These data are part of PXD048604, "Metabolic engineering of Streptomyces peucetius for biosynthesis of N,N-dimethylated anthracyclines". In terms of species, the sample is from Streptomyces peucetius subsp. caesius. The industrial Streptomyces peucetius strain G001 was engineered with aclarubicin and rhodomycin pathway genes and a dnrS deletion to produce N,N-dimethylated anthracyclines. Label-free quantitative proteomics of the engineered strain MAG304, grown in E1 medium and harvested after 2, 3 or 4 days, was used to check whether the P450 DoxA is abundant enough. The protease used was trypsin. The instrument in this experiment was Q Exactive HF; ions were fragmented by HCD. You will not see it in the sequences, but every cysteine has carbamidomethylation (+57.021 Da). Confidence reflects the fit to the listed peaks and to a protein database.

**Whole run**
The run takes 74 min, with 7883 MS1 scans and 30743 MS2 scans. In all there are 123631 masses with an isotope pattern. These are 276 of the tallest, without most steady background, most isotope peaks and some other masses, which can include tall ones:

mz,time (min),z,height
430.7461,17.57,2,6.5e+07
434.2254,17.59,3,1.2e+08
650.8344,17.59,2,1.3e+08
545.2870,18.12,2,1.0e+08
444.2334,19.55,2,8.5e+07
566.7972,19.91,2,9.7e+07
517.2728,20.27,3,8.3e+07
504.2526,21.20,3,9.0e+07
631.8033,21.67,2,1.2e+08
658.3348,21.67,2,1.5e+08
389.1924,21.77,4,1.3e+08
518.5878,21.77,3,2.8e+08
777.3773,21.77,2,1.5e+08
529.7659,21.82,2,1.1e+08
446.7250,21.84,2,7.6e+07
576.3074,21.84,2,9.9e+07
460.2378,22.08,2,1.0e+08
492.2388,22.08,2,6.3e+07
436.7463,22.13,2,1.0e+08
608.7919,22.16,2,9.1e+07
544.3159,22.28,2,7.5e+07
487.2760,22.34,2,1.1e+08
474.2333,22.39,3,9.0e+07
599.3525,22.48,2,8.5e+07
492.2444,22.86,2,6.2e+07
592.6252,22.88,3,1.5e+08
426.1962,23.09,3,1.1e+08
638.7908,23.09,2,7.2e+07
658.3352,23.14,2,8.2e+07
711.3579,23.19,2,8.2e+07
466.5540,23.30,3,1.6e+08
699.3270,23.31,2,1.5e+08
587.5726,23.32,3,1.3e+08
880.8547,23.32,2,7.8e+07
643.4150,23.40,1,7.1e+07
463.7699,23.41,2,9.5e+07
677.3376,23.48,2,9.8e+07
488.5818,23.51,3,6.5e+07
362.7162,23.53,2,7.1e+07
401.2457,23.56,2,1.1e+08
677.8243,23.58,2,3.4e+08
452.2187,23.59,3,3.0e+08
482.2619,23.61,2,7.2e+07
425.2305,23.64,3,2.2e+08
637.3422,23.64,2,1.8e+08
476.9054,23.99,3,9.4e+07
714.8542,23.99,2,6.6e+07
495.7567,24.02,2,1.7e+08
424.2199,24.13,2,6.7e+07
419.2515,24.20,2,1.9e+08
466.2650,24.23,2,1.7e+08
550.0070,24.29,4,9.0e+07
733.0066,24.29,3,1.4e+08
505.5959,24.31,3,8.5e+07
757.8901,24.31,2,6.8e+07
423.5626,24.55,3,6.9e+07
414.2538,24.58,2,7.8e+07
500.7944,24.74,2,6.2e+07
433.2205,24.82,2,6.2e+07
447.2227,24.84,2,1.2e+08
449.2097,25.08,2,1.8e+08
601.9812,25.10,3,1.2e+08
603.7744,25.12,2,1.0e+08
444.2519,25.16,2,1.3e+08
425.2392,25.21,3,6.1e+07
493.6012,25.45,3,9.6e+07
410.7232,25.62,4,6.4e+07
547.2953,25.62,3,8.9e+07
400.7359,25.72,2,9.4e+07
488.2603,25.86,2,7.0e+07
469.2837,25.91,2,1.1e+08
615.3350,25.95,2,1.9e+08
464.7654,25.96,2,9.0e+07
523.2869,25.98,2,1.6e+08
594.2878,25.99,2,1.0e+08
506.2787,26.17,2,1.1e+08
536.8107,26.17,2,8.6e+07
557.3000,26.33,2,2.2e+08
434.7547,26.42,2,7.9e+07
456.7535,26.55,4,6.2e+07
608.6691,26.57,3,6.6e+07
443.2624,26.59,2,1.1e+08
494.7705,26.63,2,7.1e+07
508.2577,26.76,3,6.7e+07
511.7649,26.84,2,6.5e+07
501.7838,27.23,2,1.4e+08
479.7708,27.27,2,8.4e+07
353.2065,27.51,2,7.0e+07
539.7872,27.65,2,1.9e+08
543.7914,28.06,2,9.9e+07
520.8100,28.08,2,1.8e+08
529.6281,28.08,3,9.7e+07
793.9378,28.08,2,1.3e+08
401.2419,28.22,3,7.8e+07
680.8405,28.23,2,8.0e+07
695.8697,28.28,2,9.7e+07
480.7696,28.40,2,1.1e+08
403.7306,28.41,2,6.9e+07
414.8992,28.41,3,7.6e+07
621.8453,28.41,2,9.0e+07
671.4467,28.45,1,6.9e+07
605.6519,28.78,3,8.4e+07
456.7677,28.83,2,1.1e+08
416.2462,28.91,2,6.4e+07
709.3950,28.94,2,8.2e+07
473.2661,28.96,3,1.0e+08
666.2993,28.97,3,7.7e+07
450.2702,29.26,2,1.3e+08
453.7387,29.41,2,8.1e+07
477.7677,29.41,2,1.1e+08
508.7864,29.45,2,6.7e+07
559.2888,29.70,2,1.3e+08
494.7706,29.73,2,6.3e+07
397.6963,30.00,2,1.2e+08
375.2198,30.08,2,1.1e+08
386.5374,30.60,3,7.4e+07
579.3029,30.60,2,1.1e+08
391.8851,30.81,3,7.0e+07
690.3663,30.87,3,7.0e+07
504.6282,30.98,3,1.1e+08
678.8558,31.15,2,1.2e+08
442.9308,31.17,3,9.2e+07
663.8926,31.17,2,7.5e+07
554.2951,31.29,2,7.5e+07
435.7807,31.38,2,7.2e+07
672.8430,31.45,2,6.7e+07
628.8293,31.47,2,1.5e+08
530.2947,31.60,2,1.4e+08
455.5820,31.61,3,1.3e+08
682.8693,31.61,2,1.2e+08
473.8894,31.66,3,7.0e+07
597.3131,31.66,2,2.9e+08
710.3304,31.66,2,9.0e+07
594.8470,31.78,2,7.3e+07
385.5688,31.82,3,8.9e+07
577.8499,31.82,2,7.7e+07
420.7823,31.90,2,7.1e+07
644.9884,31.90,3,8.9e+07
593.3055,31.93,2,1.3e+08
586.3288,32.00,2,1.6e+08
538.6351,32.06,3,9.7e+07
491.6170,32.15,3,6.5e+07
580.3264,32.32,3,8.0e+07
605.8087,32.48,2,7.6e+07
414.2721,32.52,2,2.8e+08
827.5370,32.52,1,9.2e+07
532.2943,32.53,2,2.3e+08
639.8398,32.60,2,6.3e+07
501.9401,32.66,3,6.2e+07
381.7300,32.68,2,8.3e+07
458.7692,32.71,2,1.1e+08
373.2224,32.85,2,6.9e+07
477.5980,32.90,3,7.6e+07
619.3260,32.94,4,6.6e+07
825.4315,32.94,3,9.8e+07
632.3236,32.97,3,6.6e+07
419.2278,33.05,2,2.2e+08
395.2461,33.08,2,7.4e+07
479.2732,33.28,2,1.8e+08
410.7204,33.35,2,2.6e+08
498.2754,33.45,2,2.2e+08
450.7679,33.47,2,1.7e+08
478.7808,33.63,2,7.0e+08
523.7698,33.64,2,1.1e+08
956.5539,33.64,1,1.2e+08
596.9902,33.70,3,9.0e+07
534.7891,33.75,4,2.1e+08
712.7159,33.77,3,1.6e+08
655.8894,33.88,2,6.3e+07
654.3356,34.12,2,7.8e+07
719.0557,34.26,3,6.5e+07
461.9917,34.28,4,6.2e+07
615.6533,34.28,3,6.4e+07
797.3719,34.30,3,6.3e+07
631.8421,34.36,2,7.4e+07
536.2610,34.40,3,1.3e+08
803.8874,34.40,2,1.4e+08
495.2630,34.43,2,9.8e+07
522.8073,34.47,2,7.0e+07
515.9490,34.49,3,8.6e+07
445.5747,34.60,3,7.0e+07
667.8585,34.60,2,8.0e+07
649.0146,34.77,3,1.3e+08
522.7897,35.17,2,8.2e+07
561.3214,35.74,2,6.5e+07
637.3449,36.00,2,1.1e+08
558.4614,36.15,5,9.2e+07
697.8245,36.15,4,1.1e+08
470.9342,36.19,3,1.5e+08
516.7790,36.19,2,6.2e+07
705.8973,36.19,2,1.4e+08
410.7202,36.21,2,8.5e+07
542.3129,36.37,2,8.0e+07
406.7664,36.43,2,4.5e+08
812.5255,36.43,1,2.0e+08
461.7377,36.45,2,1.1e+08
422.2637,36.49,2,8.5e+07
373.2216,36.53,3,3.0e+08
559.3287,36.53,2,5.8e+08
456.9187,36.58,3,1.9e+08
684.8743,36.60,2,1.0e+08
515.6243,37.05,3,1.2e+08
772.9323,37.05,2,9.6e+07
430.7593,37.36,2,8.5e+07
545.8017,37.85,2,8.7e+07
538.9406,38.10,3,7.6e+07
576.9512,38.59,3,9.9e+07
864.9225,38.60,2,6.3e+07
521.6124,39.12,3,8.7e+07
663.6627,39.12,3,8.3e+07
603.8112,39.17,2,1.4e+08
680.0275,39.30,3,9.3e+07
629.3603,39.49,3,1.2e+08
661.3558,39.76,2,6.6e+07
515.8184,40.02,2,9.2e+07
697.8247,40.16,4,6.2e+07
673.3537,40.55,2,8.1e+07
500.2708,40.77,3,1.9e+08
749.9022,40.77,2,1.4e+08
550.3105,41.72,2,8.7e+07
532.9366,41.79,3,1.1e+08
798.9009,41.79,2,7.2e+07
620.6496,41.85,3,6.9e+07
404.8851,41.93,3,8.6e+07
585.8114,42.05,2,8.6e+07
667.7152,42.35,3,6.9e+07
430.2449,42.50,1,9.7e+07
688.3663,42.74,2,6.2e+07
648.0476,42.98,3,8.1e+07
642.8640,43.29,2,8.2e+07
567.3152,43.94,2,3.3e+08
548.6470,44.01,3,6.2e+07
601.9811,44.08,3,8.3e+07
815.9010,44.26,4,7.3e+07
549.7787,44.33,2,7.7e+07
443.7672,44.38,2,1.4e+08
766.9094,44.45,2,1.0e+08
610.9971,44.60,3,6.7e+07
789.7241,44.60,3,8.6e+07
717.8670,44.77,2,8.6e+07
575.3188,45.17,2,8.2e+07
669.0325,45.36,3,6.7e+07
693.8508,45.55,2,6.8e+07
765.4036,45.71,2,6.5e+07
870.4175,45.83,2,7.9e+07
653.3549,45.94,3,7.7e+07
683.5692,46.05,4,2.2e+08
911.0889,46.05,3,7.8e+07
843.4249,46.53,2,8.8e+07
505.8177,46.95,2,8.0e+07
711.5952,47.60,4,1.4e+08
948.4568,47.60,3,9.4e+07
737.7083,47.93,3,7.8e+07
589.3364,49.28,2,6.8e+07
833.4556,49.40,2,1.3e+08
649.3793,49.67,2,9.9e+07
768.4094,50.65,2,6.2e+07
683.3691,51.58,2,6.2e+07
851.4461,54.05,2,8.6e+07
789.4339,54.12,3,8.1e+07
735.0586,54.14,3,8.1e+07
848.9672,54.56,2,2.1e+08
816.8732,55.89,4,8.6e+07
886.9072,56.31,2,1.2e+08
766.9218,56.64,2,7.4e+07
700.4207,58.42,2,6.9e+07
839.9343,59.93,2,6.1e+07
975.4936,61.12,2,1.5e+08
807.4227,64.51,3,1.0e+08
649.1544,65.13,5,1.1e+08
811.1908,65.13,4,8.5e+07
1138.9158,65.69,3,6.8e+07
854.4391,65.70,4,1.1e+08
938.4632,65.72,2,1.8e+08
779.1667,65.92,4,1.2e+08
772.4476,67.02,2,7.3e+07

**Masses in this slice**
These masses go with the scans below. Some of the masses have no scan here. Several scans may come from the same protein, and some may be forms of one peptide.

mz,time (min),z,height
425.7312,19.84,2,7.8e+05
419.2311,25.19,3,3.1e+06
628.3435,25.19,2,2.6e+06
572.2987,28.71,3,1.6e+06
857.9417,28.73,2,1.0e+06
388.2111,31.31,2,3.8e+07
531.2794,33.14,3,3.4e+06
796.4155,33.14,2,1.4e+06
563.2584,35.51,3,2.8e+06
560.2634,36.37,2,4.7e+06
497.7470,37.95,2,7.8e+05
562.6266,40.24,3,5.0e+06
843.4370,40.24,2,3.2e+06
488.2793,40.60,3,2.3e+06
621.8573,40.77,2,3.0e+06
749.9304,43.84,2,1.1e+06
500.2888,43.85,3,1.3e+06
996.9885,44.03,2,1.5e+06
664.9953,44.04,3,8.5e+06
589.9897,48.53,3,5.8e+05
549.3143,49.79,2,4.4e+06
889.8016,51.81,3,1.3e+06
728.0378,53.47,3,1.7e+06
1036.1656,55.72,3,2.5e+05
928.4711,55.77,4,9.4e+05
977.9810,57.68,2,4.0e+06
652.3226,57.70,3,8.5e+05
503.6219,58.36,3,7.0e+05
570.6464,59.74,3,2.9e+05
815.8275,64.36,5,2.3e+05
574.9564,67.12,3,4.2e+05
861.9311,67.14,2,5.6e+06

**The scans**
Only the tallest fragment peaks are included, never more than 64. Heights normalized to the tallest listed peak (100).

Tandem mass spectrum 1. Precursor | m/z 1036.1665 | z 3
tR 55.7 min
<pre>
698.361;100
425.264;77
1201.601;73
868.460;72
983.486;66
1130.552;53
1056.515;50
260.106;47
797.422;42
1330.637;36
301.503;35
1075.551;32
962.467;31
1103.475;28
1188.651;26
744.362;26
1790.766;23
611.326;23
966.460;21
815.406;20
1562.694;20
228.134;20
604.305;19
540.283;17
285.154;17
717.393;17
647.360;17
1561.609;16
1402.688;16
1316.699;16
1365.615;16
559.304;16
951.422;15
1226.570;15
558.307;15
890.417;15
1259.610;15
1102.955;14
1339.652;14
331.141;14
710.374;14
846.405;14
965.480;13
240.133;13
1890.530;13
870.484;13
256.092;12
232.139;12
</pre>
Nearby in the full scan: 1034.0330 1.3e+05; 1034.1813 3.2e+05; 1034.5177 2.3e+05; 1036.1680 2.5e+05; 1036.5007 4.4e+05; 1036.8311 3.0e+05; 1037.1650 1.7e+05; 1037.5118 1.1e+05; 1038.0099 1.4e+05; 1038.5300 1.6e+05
Peak identities: 425.264 (y3); 540.283 (y4); 611.326 (y5); 698.361 (y6); 797.422 (y7); 868.460 (y8); 983.486 (y9); 1130.552 (y10); 1201.601 (y11); 1330.637 (y12); 1790.766 (y17); 260.106 (b3); 558.307 (b6); 744.362 (b8); 815.406 (b9); 962.467 (b10); 1075.551 (b11); 1188.651 (b12); 1316.699 (b13); 965.480 (y9-H2O); 966.460 (y9-NH3); 951.422 (y18-NH3(2+)); 228.134 (internal-GAV)
ID: MGAVAKGEAFLLQGGDCAEAFDAVSADHIR
Reliability: 99%

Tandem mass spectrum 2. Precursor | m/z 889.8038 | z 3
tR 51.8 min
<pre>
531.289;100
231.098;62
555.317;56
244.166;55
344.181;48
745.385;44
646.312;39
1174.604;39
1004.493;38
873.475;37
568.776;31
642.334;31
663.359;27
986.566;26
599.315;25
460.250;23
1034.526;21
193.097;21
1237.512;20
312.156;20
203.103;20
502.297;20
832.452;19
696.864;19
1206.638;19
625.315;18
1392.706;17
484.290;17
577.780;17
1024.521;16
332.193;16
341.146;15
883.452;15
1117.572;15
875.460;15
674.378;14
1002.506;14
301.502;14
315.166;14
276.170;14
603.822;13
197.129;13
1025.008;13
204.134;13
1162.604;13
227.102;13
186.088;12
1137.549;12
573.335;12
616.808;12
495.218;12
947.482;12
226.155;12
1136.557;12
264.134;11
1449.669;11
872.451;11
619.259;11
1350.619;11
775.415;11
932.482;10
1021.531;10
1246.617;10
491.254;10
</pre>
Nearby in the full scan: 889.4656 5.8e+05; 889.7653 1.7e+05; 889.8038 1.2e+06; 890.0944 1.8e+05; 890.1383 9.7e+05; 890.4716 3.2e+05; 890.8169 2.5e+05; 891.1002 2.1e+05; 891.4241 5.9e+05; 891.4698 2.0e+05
Peak identities: 204.134 (y2); 332.193 (y3); 502.297 (y5); 573.335 (y6); 674.378 (y7); 832.452 (y9); 947.482 (y10); 1004.493 (y11); 1117.572 (y12); 1174.604 (y13); 642.334 (b6); 577.780 (b11(2+)); 315.166 (y3-NH3); 1136.557 (b11-H2O); 568.776 (b11-H2O(2+)); 341.146 (internal-PEN)
ID: QRANATPENATILLGLGDGTTAGIQGK
Reliability: 90%

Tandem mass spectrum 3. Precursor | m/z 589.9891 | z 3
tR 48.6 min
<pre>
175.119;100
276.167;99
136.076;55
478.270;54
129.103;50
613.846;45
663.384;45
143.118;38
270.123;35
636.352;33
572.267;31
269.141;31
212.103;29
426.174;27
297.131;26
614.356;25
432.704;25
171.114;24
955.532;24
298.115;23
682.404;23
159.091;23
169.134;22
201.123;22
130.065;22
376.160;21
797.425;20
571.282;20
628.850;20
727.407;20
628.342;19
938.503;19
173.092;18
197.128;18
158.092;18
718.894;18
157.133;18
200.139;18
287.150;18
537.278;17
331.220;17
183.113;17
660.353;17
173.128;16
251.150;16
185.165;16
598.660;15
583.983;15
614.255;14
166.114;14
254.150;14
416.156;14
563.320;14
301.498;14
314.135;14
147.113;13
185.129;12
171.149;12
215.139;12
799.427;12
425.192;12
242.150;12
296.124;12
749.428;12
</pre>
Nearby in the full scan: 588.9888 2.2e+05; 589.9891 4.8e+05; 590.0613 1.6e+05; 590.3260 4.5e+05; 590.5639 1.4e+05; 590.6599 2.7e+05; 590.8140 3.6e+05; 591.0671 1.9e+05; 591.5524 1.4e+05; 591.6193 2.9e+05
Peak identities: 175.119 (y1); 331.220 (y2); 166.114 (y2(2+)); 955.532 (y8); 478.270 (y8(2+)); 563.320 (y10(2+)); 613.846 (y11(2+)); 663.384 (y12(2+)); 727.407 (y13(2+)); 797.425 (b14(2+)); 158.092 (y1-NH3); 938.503 (y8-NH3); 718.894 (y13-NH3(2+)); 425.192 (b3-H2O); 426.174 (b3-NH3); 287.150 (a2); 583.983 (precursor-H2O(3+)); 159.091 (imm W)
ID: QWQVTAVPVLEGERR
Reliability: 99%

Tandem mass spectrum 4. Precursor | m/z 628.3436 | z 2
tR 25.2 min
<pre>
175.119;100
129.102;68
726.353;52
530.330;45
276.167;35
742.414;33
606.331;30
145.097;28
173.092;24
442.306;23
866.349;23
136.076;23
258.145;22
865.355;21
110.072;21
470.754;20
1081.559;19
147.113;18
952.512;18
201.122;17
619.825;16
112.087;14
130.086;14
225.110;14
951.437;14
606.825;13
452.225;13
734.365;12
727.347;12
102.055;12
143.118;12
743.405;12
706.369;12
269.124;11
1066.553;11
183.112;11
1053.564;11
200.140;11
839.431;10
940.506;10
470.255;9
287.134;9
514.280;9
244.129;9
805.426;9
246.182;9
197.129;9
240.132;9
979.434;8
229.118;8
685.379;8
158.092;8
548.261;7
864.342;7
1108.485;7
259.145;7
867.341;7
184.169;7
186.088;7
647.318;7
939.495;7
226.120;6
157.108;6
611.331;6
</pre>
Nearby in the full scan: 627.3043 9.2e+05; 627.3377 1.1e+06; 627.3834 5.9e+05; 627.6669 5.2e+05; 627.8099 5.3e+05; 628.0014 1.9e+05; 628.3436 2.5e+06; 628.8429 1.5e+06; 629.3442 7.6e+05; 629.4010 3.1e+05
Peak identities: 175.119 (y1); 530.330 (y4); 742.414 (y6); 173.092 (b2); 244.129 (b3); 514.280 (b5); 611.331 (b6); 726.353 (b7); 839.431 (b8); 952.512 (b9); 1081.559 (b10); 157.108 (y1-H2O); 158.092 (y1-NH3); 287.134 (y2-NH3); 1066.553 (y9-NH3); 226.120 (b3-H2O); 145.097 (a2); 1053.564 (a10); 619.825 (precursor-NH3(2+)); 102.055 (imm E); 112.087 (imm R-NH3)
ID: TAANRPDLIER
Reliability: 99%

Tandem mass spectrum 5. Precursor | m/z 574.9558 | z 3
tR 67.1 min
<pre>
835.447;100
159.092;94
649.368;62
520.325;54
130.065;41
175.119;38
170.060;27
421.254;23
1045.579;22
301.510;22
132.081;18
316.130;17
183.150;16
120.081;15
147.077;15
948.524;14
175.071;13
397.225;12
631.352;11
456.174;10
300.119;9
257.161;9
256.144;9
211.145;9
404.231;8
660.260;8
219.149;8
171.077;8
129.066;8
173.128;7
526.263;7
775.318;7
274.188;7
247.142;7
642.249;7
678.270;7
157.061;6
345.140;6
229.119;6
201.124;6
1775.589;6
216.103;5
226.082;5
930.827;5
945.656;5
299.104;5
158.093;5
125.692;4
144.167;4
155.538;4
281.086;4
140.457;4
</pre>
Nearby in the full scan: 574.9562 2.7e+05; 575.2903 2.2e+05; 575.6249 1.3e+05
Peak identities: 175.119 (y1); 274.188 (y2); 421.254 (y3); 520.325 (y4); 649.368 (y5); 835.447 (y6); 948.524 (y7); 1045.579 (y8); 175.071 (b2); 678.270 (b6); 775.318 (b7); 158.093 (y1-NH3); 257.161 (y2-NH3); 404.231 (y3-NH3); 631.352 (y5-H2O); 157.061 (b2-H2O); 345.140 (b4-H2O); 660.260 (b6-H2O); 147.077 (a2); 183.150 (internal-PL-CO); 201.124 (internal-EV-CO); 211.145 (internal-PL); 219.149 (internal-VF-CO); 229.119 (internal-EV); 247.142 (internal-VF); 316.130 (internal-EW); 397.225 (internal-WPL); 526.263 (internal-EWPL); 120.081 (imm F); 159.092 (imm W)
ID: SSSTEWPLWEVFVR
Reliability: 99%

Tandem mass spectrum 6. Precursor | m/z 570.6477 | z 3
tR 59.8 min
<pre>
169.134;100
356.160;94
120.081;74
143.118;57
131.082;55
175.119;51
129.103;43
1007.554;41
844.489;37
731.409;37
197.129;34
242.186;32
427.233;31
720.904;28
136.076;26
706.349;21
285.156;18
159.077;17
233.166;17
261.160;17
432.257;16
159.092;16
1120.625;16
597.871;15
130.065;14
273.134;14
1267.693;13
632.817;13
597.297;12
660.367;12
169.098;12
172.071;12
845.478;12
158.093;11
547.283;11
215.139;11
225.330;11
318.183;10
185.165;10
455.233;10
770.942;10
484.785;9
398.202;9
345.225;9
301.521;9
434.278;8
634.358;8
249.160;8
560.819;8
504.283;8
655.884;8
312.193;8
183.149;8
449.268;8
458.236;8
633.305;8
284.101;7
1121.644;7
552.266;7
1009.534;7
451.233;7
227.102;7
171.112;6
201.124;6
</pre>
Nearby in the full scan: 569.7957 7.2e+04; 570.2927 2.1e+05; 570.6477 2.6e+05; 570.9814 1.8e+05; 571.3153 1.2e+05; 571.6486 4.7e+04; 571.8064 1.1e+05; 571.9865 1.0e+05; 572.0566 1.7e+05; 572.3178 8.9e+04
Peak identities: 175.119 (y1); 432.257 (y3); 547.283 (y4); 660.367 (y5); 731.409 (y6); 844.489 (y7); 1007.554 (y8); 504.283 (y8(2+)); 1120.625 (y9); 560.819 (y9(2+)); 1267.693 (y10); 634.358 (y10(2+)); 159.077 (b2); 158.093 (y1-NH3); 131.082 (a2); 285.156 (internal-NGL); 318.183 (internal-GLF); 120.081 (imm F); 136.076 (imm Y)
ID: SANGLFLYLALDKER
Reliability: 99%

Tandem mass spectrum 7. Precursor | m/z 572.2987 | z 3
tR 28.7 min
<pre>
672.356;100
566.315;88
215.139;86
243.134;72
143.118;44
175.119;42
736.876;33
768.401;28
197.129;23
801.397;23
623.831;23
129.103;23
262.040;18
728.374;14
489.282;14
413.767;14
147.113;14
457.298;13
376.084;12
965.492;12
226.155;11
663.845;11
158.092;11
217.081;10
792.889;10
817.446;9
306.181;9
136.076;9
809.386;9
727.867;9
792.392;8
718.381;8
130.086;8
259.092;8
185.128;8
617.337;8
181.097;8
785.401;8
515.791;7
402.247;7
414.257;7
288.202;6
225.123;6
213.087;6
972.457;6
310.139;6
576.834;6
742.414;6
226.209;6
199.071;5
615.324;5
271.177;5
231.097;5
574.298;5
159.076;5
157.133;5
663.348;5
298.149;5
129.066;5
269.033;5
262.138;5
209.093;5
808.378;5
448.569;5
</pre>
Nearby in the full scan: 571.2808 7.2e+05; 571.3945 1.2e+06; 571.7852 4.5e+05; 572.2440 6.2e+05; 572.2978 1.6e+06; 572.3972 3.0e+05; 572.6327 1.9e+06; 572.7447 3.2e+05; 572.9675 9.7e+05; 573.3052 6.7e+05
Peak identities: 175.119 (y1); 288.202 (y2); 402.247 (y4); 489.282 (y5); 617.337 (y6); 718.381 (y7); 817.446 (y8); 515.791 (y10(2+)); 566.315 (y11(2+)); 623.831 (y12(2+)); 672.356 (y13(2+)); 736.876 (y14(2+)); 801.397 (y15(2+)); 243.134 (b2); 158.092 (y1-NH3); 271.177 (y2-NH3); 663.348 (y13-H2O(2+)); 663.845 (y13-NH3(2+)); 727.867 (y14-H2O(2+)); 792.392 (y15-H2O(2+)); 792.889 (y15-NH3(2+)); 225.123 (b2-H2O); 215.139 (a2); 159.076 (internal-TG); 199.071 (internal-DT-H2O); 213.087 (internal-PD); 217.081 (internal-DT); 231.097 (internal-EE-CO); 259.092 (internal-EE); 728.374 (y14-H2O(2+) M+1)
ID: LEEPDTGRVTQSGGLR
Reliability: 99%

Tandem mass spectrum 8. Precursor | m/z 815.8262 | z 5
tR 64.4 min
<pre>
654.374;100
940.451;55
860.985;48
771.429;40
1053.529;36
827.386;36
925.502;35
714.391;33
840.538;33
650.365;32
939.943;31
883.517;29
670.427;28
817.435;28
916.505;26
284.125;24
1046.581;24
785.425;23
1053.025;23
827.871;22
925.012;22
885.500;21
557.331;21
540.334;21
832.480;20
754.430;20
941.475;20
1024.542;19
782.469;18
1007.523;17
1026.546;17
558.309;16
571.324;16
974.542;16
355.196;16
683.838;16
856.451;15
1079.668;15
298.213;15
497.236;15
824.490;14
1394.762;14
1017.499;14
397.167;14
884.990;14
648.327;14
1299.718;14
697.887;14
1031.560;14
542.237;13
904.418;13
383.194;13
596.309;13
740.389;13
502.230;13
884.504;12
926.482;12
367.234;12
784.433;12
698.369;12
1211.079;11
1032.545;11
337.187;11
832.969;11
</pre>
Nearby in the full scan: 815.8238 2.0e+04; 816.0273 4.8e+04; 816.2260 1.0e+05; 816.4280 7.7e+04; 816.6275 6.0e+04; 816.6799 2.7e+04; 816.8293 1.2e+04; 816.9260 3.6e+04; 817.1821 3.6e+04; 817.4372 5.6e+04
Peak identities: 654.374 (y5); 782.469 (y6); 883.517 (y7); 1046.581 (y8); 1299.718 (y11); 650.365 (y11(2+)); 771.429 (y13(2+)); 884.990 (y15(2+)); 1017.499 (b20(2+)); 1053.025 (b21(2+)); 1211.079 (b24(2+)); 284.125 (internal-EGP); 367.234 (internal-LPGV); 383.194 (internal-EGPV); 542.237 (internal-PGAMAN); 1053.529 (b21(2+) M+1)
ID: LLPGVLGNAESHRDDSFAPGAMANLLEGPVYTKPPVWR
Reliability: 90%

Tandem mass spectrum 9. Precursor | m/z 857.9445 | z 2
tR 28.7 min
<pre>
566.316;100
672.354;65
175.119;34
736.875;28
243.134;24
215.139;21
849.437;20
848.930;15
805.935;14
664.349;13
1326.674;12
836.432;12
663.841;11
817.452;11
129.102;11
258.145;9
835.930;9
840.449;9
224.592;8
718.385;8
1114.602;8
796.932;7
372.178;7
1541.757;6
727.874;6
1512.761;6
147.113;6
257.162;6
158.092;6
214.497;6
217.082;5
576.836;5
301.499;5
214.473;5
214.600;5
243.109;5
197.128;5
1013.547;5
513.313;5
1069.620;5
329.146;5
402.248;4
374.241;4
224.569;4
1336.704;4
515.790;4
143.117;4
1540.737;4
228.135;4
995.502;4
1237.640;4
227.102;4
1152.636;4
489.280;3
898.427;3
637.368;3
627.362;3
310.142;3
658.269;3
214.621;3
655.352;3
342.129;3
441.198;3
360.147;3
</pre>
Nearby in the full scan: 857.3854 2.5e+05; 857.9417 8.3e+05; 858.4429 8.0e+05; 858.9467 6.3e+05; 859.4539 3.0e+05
The same neutral mass as scan 7, at another charge and at about the same time. The peaks in common include scan 7's y4, y5, y7, y8, y10(2+), y11(2+), y13(2+) and y14(2+).
Peak identities: 175.119 (y1); 402.248 (y4); 489.280 (y5); 718.385 (y7); 817.452 (y8); 515.790 (y10(2+)); 566.316 (y11(2+)); 672.354 (y13(2+)); 736.875 (y14(2+)); 243.134 (b2); 372.178 (b3); 898.427 (b8); 158.092 (y1-NH3); 1013.547 (y10-NH3); 1114.602 (y11-NH3); 1326.674 (y13-NH3); 663.841 (y13-NH3(2+)); 727.874 (y14-H2O(2+)); 441.198 (b8-NH3(2+)); 215.139 (a2); 848.930 (precursor-H2O(2+)); 217.082 (internal-DT); 227.102 (internal-EP); 228.135 (internal-GGL); 342.129 (internal-EPD); 664.349 (y13-NH3(2+) M+1); 849.437 (precursor-H2O(2+) M+1)
ID: LEEPDTGRVTQSGGLR
Reliability: 99%

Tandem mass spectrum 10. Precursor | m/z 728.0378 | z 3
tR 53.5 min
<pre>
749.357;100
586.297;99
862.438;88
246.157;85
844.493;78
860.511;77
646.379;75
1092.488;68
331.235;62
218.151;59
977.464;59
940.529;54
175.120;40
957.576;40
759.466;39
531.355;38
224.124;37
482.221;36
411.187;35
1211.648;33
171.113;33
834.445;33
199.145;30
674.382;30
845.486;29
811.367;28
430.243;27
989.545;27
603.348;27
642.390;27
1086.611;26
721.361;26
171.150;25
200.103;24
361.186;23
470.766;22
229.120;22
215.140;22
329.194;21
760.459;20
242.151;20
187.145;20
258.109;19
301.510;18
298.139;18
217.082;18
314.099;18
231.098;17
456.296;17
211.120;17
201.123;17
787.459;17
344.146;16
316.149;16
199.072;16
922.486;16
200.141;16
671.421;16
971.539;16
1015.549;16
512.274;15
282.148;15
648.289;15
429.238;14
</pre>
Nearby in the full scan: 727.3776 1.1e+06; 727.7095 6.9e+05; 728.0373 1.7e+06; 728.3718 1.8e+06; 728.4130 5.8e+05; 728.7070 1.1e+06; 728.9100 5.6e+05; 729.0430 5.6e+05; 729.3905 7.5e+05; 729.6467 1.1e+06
Peak identities: 218.151 (y2); 331.235 (y3); 531.355 (y5); 646.379 (y6); 759.466 (y7); 860.511 (y8); 989.545 (y9); 329.194 (b3); 586.297 (b5); 749.357 (b6); 862.438 (b7); 977.464 (b8); 1092.488 (b9); 200.141 (y2-H2O); 201.123 (y2-NH3); 971.539 (y9-H2O); 211.120 (b2-NH3); 721.361 (a6); 834.445 (a7); 187.145 (internal-TL-CO); 199.072 (internal-DT-H2O); 215.140 (internal-TL); 217.082 (internal-DT); 229.120 (internal-LD); 231.098 (internal-TE); 258.109 (internal-QE); 298.139 (internal-LDS-H2O); 316.149 (internal-LDS); 344.146 (internal-LDD); 429.238 (internal-LDSI)
ID: ARTQEYLDDTETLDSILAK
Reliability: 99%

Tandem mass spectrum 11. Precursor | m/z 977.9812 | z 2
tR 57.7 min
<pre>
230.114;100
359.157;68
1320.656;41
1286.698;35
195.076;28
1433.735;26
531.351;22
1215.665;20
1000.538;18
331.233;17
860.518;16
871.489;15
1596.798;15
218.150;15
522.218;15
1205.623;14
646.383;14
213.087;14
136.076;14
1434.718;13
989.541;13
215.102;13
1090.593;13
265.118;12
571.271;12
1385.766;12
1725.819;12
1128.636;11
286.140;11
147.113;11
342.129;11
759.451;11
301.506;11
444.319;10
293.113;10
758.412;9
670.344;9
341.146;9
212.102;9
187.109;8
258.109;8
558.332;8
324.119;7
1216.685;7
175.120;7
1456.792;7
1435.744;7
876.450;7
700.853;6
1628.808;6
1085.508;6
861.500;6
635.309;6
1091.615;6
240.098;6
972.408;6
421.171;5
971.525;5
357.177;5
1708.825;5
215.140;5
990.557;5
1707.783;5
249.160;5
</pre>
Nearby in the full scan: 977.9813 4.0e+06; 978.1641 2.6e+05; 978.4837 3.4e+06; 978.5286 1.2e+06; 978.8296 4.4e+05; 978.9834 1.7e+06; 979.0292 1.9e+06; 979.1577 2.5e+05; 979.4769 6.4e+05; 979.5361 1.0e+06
Against scan 10, this peptide measures about 227.14 Da lighter. Shared peaks include scan 10's y2, y3, y5, y6, y7, y8 and y9. Shifted by that mass: scan 10's b5 to 359.157 (b3 here), b6 to 522.218 (b4 here), b7 to 635.309 (b5 here).
Peak identities: 147.113 (y1); 218.150 (y2); 331.233 (y3); 444.319 (y4); 531.351 (y5); 646.383 (y6); 759.451 (y7); 860.518 (y8); 989.541 (y9); 1090.593 (y10); 1205.623 (y11); 1320.656 (y12); 1433.735 (y13); 1596.798 (y14); 1725.819 (y15); 230.114 (b2); 359.157 (b3); 522.218 (b4); 635.309 (b5); 971.525 (y9-H2O); 1708.825 (y15-NH3); 212.102 (b2-H2O); 213.087 (b2-NH3); 341.146 (b3-H2O); 342.129 (b3-NH3); 215.140 (internal-TL); 240.098 (internal-QE-H2O); 258.109 (internal-QE); 265.118 (internal-EY-CO); 293.113 (internal-EY); 421.171 (internal-QEY); 136.076 (imm Y)
ID: TQEYLDDTETLDSILAK
Reliability: 99%

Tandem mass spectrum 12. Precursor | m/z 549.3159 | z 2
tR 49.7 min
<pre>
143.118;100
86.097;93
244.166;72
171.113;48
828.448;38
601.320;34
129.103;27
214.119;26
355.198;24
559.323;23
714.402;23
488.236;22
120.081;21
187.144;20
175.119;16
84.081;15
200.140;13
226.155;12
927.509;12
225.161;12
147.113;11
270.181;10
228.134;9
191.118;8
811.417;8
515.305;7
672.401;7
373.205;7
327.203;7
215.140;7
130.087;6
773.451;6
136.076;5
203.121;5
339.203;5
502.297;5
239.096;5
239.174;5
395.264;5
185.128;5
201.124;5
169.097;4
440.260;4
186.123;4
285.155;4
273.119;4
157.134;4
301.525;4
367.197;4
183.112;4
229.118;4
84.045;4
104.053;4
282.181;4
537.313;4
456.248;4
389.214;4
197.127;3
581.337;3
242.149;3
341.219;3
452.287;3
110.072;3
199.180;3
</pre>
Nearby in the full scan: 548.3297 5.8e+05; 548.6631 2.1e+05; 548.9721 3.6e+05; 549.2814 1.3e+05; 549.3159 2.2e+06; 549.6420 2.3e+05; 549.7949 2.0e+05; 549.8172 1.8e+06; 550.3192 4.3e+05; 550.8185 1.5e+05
Peak identities: 147.113 (y1); 244.166 (y2); 373.205 (y3); 488.236 (y4); 601.320 (y5); 714.402 (y6); 828.448 (y7); 927.509 (y8); 171.113 (b2); 270.181 (b3); 129.103 (y1-H2O); 130.087 (y1-NH3); 226.155 (y2-H2O); 355.198 (y3-H2O); 811.417 (y7-NH3); 367.197 (b4-NH3); 143.118 (a2); 186.123 (internal-VN-CO); 200.140 (internal-NL-CO); 201.124 (internal-LD-CO); 214.119 (internal-VN); 228.134 (internal-NL); 229.118 (internal-LD); 327.203 (internal-LVN); 341.219 (internal-NLL); 456.248 (internal-NLLD); 84.045 (imm E-H2O); 84.081 (imm K-NH3); 86.097 (imm L/I)
ID: GLVNLLDEPK
Reliability: 99%

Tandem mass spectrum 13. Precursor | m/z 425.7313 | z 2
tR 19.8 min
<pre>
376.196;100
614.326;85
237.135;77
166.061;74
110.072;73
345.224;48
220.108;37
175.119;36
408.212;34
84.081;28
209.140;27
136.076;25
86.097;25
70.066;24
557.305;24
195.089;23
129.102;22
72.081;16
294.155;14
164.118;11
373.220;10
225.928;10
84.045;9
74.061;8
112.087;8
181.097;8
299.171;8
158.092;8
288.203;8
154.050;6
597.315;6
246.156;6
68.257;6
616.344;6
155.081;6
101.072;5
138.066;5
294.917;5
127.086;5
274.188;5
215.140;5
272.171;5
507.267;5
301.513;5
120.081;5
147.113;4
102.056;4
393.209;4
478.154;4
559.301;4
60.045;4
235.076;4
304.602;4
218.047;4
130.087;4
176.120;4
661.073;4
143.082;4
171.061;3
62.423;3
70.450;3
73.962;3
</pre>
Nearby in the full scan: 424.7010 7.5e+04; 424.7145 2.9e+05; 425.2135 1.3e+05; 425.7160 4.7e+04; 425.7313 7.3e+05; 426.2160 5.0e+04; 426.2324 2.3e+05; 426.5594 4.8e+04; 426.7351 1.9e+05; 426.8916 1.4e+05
Peak identities: 175.119 (y1); 288.203 (y2); 345.224 (y3); 557.305 (y5); 614.326 (y6); 376.196 (y7(2+)); 237.135 (b2); 294.155 (b3); 158.092 (y1-NH3); 209.140 (a2); 127.086 (internal-GP-CO); 155.081 (internal-GP); 195.089 (internal-HG); 70.066 (imm P); 72.081 (imm V); 86.097 (imm L/I); 110.072 (imm H); 112.087 (imm R-NH3)
ID: VHGPDGLR
Reliability: 99%

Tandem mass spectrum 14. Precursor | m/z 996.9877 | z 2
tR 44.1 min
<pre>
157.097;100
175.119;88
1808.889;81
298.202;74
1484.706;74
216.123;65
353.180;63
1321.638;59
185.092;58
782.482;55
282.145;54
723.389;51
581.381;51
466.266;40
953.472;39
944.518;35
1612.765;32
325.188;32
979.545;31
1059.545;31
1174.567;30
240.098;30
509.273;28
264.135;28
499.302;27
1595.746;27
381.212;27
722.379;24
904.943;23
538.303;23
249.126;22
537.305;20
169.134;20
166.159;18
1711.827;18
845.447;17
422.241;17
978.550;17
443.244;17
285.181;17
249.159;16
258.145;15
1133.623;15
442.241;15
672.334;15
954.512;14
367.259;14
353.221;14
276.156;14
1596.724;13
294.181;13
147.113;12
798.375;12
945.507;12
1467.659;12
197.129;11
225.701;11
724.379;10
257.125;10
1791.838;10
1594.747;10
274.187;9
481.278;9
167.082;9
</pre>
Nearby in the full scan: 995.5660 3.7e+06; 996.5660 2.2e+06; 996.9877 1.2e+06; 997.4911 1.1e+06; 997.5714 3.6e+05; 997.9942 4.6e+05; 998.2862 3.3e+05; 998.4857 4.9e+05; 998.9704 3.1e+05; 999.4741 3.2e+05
Peak identities: 147.113 (y1); 276.156 (y2); 845.447 (y7); 944.518 (y8); 1059.545 (y9); 1174.567 (y10); 1321.638 (y11); 1484.706 (y12); 1612.765 (y13); 1711.827 (y14); 1808.889 (y15); 904.943 (y15(2+)); 953.472 (y16(2+)); 185.092 (b2); 282.145 (b3); 381.212 (b4); 509.273 (b5); 672.334 (b6); 258.145 (y2-H2O); 1594.747 (y13-H2O); 1595.746 (y13-NH3); 798.375 (y13-NH3(2+)); 167.082 (b2-H2O); 264.135 (b3-H2O); 157.097 (a2); 353.221 (a4); 481.278 (a5); 169.134 (internal-PV-CO); 197.129 (internal-PV); 294.181 (internal-PPV); 325.188 (internal-PVQ); 422.241 (internal-PPVQ); 442.241 (internal-DVAR)
ID: SPPVQYFDDVARENVEK
Reliability: 99%

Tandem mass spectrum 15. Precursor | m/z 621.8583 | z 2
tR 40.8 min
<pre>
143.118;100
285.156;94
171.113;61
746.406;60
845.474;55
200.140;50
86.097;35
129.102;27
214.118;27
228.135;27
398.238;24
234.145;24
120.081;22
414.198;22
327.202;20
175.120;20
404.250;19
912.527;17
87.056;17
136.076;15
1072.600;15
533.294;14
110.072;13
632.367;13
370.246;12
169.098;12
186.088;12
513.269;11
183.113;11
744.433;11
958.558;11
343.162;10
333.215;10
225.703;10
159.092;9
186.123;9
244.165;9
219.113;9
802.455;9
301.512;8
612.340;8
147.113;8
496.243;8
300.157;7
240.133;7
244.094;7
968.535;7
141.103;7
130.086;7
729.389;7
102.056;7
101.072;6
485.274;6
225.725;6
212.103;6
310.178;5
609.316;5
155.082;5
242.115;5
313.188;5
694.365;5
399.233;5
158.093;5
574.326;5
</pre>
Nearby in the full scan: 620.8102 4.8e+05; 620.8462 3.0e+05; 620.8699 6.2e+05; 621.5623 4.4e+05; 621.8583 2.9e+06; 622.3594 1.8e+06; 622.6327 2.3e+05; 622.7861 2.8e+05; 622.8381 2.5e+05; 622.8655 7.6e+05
Peak identities: 147.113 (y1); 234.145 (y2); 333.215 (y3); 404.250 (y4); 533.294 (y5); 632.367 (y6); 746.406 (y7); 845.474 (y8); 958.558 (y9); 1072.600 (y10); 171.113 (b2); 285.156 (b3); 398.238 (b4); 129.102 (y1-H2O); 130.086 (y1-NH3); 143.118 (a2); 370.246 (a4); 186.123 (internal-VN-CO); 200.140 (internal-NL-CO); 214.118 (internal-VN); 228.135 (internal-NL); 300.157 (internal-VEA); 313.188 (internal-VNV); 327.202 (internal-VNL); 343.162 (internal-NVE); 414.198 (internal-NVEA); 86.097 (imm L/I); 87.056 (imm N); 102.056 (imm E)
ID: AVNLVNVEAVSK
Reliability: 99%

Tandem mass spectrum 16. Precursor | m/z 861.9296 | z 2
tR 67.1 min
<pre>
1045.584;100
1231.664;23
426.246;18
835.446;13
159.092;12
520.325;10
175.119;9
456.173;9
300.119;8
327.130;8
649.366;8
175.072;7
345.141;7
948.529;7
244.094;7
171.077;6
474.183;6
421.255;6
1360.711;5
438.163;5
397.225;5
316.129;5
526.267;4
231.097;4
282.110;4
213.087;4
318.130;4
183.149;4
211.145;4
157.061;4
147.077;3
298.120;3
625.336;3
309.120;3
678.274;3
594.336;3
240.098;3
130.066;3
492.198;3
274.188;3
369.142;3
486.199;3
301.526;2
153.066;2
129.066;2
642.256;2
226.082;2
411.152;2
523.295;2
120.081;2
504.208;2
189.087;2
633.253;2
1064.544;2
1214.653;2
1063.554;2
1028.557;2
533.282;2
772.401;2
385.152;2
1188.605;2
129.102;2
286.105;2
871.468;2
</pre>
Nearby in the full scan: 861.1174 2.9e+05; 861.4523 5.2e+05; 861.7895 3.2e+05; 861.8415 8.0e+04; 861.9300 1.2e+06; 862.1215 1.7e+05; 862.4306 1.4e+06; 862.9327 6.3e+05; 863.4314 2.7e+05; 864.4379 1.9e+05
The same neutral mass as scan 5, in a different charge state and at about the same time. The peaks in common include scan 5's y1, y2, y3, y4, y5, y6, y7 and y8.
Peak identities: 175.119 (y1); 274.188 (y2); 421.255 (y3); 520.325 (y4); 649.366 (y5); 835.446 (y6); 948.529 (y7); 1045.584 (y8); 523.295 (y8(2+)); 1231.664 (y9); 1360.711 (y10); 175.072 (b2); 492.198 (b5); 678.274 (b6); 1028.557 (y8-NH3); 157.061 (b2-H2O); 244.094 (b3-H2O); 345.141 (b4-H2O); 474.183 (b5-H2O); 147.077 (a2); 171.077 (internal-ST-H2O); 183.149 (internal-PL-CO); 189.087 (internal-ST); 211.145 (internal-PL); 213.087 (internal-TE-H2O); 231.097 (internal-TE); 298.120 (internal-EW-H2O); 300.119 (internal-STE-H2O); 316.129 (internal-EW); 318.130 (internal-STE); 397.225 (internal-WPL); 504.208 (internal-STEW); 526.267 (internal-EWPL); 625.336 (internal-PLWEV); 772.401 (internal-PLWEVF); 120.081 (imm F); 159.092 (imm W)
ID: SSSTEWPLWEVFVR
Reliability: 99%

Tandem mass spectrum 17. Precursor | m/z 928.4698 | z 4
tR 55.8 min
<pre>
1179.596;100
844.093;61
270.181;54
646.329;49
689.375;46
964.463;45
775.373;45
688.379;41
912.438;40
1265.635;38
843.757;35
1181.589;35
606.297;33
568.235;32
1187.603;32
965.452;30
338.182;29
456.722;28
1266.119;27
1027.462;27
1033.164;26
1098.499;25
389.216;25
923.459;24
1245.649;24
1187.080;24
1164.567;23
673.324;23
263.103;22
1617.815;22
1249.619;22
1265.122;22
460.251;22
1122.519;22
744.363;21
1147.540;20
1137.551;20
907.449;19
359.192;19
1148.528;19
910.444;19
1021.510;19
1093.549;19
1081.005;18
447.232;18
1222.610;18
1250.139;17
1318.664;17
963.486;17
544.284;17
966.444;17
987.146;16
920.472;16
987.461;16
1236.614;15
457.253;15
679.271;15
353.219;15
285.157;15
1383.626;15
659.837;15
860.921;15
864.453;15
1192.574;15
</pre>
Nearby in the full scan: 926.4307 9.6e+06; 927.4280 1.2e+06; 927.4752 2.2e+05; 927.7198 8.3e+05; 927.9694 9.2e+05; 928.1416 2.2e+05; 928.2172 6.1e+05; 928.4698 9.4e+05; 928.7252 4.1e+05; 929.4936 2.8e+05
Peak identities: 389.216 (y4); 460.251 (y5); 646.329 (y6); 775.373 (y7); 912.438 (y8); 456.722 (y8(2+)); 1027.462 (y9); 1098.499 (y10); 606.297 (y11(2+)); 1383.626 (y13); 673.324 (y18(3+)); 1265.122 (y23(2+)); 843.757 (y23(3+)); 987.146 (y27(3+)); 270.181 (b3); 864.453 (b8); 1179.596 (b11); 1021.510 (b28(3+)); 923.459 (precursor-NH3(4+)); 1236.614 (precursor(3+)); 844.093 (y23(3+) M+1); 1265.635 (y23(2+) M+1)
ID: LGVLTQHDSLDPEATIRHEVIGDLADHEWAGNAK picked at isotope +3
Reliability: 90%

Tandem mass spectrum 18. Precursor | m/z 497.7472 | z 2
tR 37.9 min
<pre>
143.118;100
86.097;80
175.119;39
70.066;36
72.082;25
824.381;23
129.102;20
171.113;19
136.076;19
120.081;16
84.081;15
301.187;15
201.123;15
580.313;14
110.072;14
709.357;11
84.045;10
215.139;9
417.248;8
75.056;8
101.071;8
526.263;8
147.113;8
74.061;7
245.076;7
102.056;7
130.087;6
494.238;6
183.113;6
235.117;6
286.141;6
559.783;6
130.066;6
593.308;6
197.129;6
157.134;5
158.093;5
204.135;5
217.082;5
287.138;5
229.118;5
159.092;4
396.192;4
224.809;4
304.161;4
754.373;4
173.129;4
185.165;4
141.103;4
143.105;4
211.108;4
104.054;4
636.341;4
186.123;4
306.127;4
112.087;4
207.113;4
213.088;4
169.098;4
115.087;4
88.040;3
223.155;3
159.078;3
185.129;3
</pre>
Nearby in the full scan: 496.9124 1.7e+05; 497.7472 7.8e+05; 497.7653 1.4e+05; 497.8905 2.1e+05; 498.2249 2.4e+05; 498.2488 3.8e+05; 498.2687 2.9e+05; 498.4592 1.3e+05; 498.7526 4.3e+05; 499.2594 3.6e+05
Peak identities: 175.119 (y1); 304.161 (y2); 417.248 (y3); 580.313 (y4); 709.357 (y5); 824.381 (y6); 171.113 (b2); 286.141 (b3); 158.093 (y1-NH3); 287.138 (y2-NH3); 143.118 (a2); 201.123 (internal-ID-CO); 217.082 (internal-DE-CO); 229.118 (internal-ID); 245.076 (internal-DE); 84.045 (imm E-H2O); 86.097 (imm L/I); 88.040 (imm D); 102.056 (imm E); 112.087 (imm R-NH3); 136.076 (imm Y)
ID: GIDEYLER
Reliability: 99%

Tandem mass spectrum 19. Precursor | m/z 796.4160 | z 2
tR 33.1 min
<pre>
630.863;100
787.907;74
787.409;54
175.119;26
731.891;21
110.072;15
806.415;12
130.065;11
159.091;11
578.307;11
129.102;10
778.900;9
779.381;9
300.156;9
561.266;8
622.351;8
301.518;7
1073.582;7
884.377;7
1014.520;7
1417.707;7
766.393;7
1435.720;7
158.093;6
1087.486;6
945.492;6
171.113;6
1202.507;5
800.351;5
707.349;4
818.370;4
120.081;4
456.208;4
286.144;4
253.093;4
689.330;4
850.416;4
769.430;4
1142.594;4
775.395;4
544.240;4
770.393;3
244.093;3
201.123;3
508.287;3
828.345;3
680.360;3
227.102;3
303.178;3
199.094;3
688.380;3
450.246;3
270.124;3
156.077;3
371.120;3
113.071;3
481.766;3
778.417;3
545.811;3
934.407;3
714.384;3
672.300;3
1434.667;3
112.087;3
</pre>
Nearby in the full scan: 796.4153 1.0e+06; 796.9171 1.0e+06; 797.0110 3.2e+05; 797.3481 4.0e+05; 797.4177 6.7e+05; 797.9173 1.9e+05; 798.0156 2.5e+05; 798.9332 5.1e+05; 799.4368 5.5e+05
Peak identities: 175.119 (y1); 303.178 (y3); 450.246 (y4); 578.307 (y5); 707.349 (y6); 806.415 (y7); 481.766 (y8(2+)); 545.811 (y9(2+)); 630.863 (y11(2+)); 688.380 (y12(2+)); 731.891 (y13(2+)); 1014.520 (b9); 1417.707 (b13); 158.093 (y1-NH3); 945.492 (y8-NH3); 1073.582 (y9-NH3); 622.351 (y11-NH3(2+)); 371.120 (b4-H2O); 787.409 (precursor-H2O(2+)); 787.907 (precursor-NH3(2+)); 171.113 (internal-GI); 112.087 (imm R-NH3); 120.081 (imm F)
ID: ESDGIKRVEQFAGR
Reliability: 99%

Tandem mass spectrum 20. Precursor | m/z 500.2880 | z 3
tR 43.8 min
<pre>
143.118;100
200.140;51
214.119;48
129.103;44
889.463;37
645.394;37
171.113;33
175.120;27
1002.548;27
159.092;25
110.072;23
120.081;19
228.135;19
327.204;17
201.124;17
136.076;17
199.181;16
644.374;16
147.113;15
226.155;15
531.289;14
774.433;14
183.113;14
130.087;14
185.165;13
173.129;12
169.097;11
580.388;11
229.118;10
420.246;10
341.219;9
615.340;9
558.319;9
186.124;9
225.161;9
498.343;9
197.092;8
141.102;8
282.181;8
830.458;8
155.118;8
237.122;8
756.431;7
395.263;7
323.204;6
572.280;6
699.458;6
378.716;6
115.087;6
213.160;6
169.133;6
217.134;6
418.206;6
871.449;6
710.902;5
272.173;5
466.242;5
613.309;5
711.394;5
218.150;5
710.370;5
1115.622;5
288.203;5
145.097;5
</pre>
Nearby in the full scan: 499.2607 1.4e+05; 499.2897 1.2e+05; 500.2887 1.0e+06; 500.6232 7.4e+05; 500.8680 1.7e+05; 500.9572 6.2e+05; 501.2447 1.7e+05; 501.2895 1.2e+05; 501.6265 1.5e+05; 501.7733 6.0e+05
Compared with scan 12, the neutral mass is about 401.22 Da heavier. The peaks in common include scan 12's b2 and y1. Moved by the same mass: scan 12's y2 to 645.394 (y6 here), y3 to 774.433 (y7 here), y4 to 889.463 (y8 here), y5 to 1002.548 (y9 here), y6 to 1115.622 (y10 here).
Peak identities: 147.113 (y1); 218.150 (y2); 420.246 (y4); 645.394 (y6); 774.433 (y7); 889.463 (y8); 1002.548 (y9); 1115.622 (y10); 558.319 (y10(2+)); 615.340 (y11(2+)); 171.113 (b2); 129.103 (y1-H2O); 130.087 (y1-NH3); 200.140 (y2-H2O); 201.124 (y2-NH3); 756.431 (y7-H2O); 378.716 (y7-H2O(2+)); 871.449 (y8-H2O); 143.118 (a2); 327.204 (internal-LVN); 341.219 (internal-NLL)
ID: GLVNLLDEPKTTAK
Reliability: 99%

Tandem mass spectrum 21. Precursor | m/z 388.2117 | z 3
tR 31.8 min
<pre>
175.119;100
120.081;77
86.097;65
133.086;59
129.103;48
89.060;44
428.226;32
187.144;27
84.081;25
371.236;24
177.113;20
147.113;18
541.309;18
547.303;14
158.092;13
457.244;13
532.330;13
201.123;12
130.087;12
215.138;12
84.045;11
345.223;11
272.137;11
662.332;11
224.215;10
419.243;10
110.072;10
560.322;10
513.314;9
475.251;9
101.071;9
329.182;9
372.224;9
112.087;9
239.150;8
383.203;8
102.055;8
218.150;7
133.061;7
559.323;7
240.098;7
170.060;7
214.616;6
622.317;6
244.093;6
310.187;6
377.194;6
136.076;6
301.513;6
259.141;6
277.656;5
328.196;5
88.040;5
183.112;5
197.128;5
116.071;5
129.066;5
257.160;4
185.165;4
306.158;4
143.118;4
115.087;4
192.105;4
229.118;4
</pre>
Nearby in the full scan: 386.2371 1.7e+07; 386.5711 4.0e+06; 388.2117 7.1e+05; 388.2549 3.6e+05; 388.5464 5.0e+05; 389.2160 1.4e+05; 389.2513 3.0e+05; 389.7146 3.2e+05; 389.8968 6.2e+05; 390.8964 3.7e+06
Peak identities: no ion series assigned
ID: no confident match

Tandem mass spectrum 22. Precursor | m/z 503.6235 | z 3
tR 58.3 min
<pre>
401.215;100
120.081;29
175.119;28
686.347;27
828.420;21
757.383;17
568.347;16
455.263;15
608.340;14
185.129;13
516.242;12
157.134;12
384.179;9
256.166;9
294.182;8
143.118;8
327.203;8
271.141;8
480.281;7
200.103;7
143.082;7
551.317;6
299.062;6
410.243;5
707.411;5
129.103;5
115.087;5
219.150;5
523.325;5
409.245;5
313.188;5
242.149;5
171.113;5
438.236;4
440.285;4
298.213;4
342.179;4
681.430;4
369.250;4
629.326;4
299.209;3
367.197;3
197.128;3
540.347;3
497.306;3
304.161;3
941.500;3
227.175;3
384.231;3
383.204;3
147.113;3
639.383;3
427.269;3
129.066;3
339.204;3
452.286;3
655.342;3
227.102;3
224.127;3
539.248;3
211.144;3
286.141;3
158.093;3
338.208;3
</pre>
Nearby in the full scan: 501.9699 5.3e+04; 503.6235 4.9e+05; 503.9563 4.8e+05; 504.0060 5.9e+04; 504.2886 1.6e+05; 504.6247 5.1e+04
Peak identities: 175.119 (y1); 304.161 (y2); 401.215 (y3); 516.242 (y4); 629.326 (y5); 686.347 (y6); 757.383 (y7); 828.420 (y8); 941.500 (y9); 185.129 (b2); 256.166 (b3); 327.203 (b4); 455.263 (b5); 568.347 (b6); 681.430 (b7); 158.093 (y1-NH3); 383.204 (y3-H2O); 438.236 (b5-NH3); 551.317 (b6-NH3); 157.134 (a2); 299.209 (a4); 427.269 (a5); 540.347 (a6); 115.087 (internal-AA-CO); 129.066 (internal-AG); 143.082 (internal-AA); 143.118 (internal-GL-CO); 171.113 (internal-GL); 200.103 (internal-AQ); 227.102 (internal-PE); 227.175 (internal-LL); 242.149 (internal-QL); 271.141 (internal-AAQ); 286.141 (internal-GLD); 298.213 (internal-LLA); 313.188 (internal-AQL); 342.179 (internal-AAAQ); 369.250 (internal-LLAA)
ID: LAAAQLLAAGLDPER
Reliability: 90%

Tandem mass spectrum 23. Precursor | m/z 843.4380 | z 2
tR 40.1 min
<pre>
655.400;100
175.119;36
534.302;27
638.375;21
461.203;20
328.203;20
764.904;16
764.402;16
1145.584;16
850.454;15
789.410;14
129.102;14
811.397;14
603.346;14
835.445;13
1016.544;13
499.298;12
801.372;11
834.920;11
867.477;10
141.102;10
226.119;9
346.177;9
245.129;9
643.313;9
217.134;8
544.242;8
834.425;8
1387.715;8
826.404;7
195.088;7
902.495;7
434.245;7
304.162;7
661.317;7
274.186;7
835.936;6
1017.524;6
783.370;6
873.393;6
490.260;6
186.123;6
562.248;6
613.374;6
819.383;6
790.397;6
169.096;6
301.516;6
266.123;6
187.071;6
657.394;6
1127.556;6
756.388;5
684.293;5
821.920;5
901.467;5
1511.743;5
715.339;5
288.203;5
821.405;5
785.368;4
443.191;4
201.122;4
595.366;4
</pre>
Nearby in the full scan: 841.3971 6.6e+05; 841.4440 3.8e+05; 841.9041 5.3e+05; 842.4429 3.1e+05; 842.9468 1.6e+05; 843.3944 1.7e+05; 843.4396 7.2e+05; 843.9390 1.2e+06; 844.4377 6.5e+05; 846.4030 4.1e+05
Peak identities: 175.119 (y1); 288.203 (y2); 655.400 (y5); 867.477 (y7); 434.245 (y7(2+)); 534.302 (y9(2+)); 764.402 (y13(2+)); 819.383 (b8); 1511.743 (b14); 756.388 (b14(2+)); 638.375 (y5-NH3); 850.454 (y7-NH3); 801.372 (b8-H2O); 834.425 (precursor-H2O(2+)); 834.920 (precursor-NH3(2+)); 141.102 (internal-AP-CO); 169.096 (internal-AP); 201.122 (internal-TV); 217.134 (internal-PF-CO); 245.129 (internal-PF); 346.177 (internal-PFT); 461.203 (internal-PFTD); 562.248 (internal-PFTDT); 661.317 (internal-PFTDTV); 764.904 (y13(2+) M+1)
ID: SAPFTDTVPDPNRLR
Reliability: 90%

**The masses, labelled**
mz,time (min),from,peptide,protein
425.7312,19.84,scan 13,VHGPDGLR,-
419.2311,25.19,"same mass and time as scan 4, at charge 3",TAANRPDLIER,trmD
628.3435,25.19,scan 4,TAANRPDLIER,trmD
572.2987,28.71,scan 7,LEEPDTGRVTQSGGLR,ABC-F family ATP-binding cassette domain-containing protein (A0ABY6I6E9)
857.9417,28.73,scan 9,LEEPDTGRVTQSGGLR,ABC-F family ATP-binding cassette domain-containing protein (A0ABY6I6E9)
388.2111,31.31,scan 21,unknown,-
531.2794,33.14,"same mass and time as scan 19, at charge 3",ESDGIKRVEQFAGR,-
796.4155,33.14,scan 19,ESDGIKRVEQFAGR,-
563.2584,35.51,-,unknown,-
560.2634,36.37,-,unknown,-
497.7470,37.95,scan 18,GIDEYLER,ABC-F family ATP-binding cassette domain-containing protein (A0ABY6I6E9)
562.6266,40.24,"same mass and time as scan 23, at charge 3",SAPFTDTVPDPNRLR,-
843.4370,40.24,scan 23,SAPFTDTVPDPNRLR,-
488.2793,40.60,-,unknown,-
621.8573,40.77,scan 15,AVNLVNVEAVSK,ABC-F family ATP-binding cassette domain-containing protein (A0ABY6I6E9)
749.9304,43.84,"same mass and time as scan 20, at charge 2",GLVNLLDEPKTTAK,trpS
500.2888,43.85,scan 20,GLVNLLDEPKTTAK,trpS
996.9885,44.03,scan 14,SPPVQYFDDVARENVEK,-
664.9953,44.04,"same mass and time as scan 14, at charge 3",SPPVQYFDDVARENVEK,-
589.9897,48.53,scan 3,QWQVTAVPVLEGERR,-
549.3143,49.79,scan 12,GLVNLLDEPK,trpS
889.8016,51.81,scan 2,QRANATPENATILLGLGDGTTAGIQGK,-
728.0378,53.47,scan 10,ARTQEYLDDTETLDSILAK,trpS
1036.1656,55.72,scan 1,MGAVAKGEAFLLQGGDCAEAFDAVSADHIR,-
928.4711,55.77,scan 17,LGVLTQHDSLDPEATIRHEVIGDLADHEWAGNAK picked at isotope +3,ABC-F family ATP-binding cassette domain-containing protein (A0ABY6I6E9)
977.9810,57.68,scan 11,TQEYLDDTETLDSILAK,trpS
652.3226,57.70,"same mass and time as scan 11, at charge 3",TQEYLDDTETLDSILAK,trpS
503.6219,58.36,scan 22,LAAAQLLAAGLDPER,trpS
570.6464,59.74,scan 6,SANGLFLYLALDKER,-
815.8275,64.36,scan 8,LLPGVLGNAESHRDDSFAPGAMANLLEGPVYTKPPVWR,trmD
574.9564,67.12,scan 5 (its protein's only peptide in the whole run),SSSTEWPLWEVFVR,paaB (rests on one peptide)
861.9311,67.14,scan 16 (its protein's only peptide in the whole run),SSSTEWPLWEVFVR,paaB (rests on one peptide)

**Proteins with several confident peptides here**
- Scans 4 and 8: 2 peptides of tRNA (guanine-N(1)-)-methyltransferase (trmD, A0ABY6IFP6). These scans cover residues 162-199 and 227-237 of its 273 residues.
- Scans 7, 9, 15, 17 and 18: 4 peptides of ABC-F family ATP-binding cassette domain-containing protein (OGH68_14550, A0ABY6I6E9). These scans cover residues 2-13, 54-103 and 500-507 of its 604 residues.
- Scans 10, 11, 12, 20 and 22: 5 peptides of Tryptophan--tRNA ligase (trpS, A0ABY6IDD5). These scans cover residues 65-79, 209-222 and 292-310 of its 337 residues.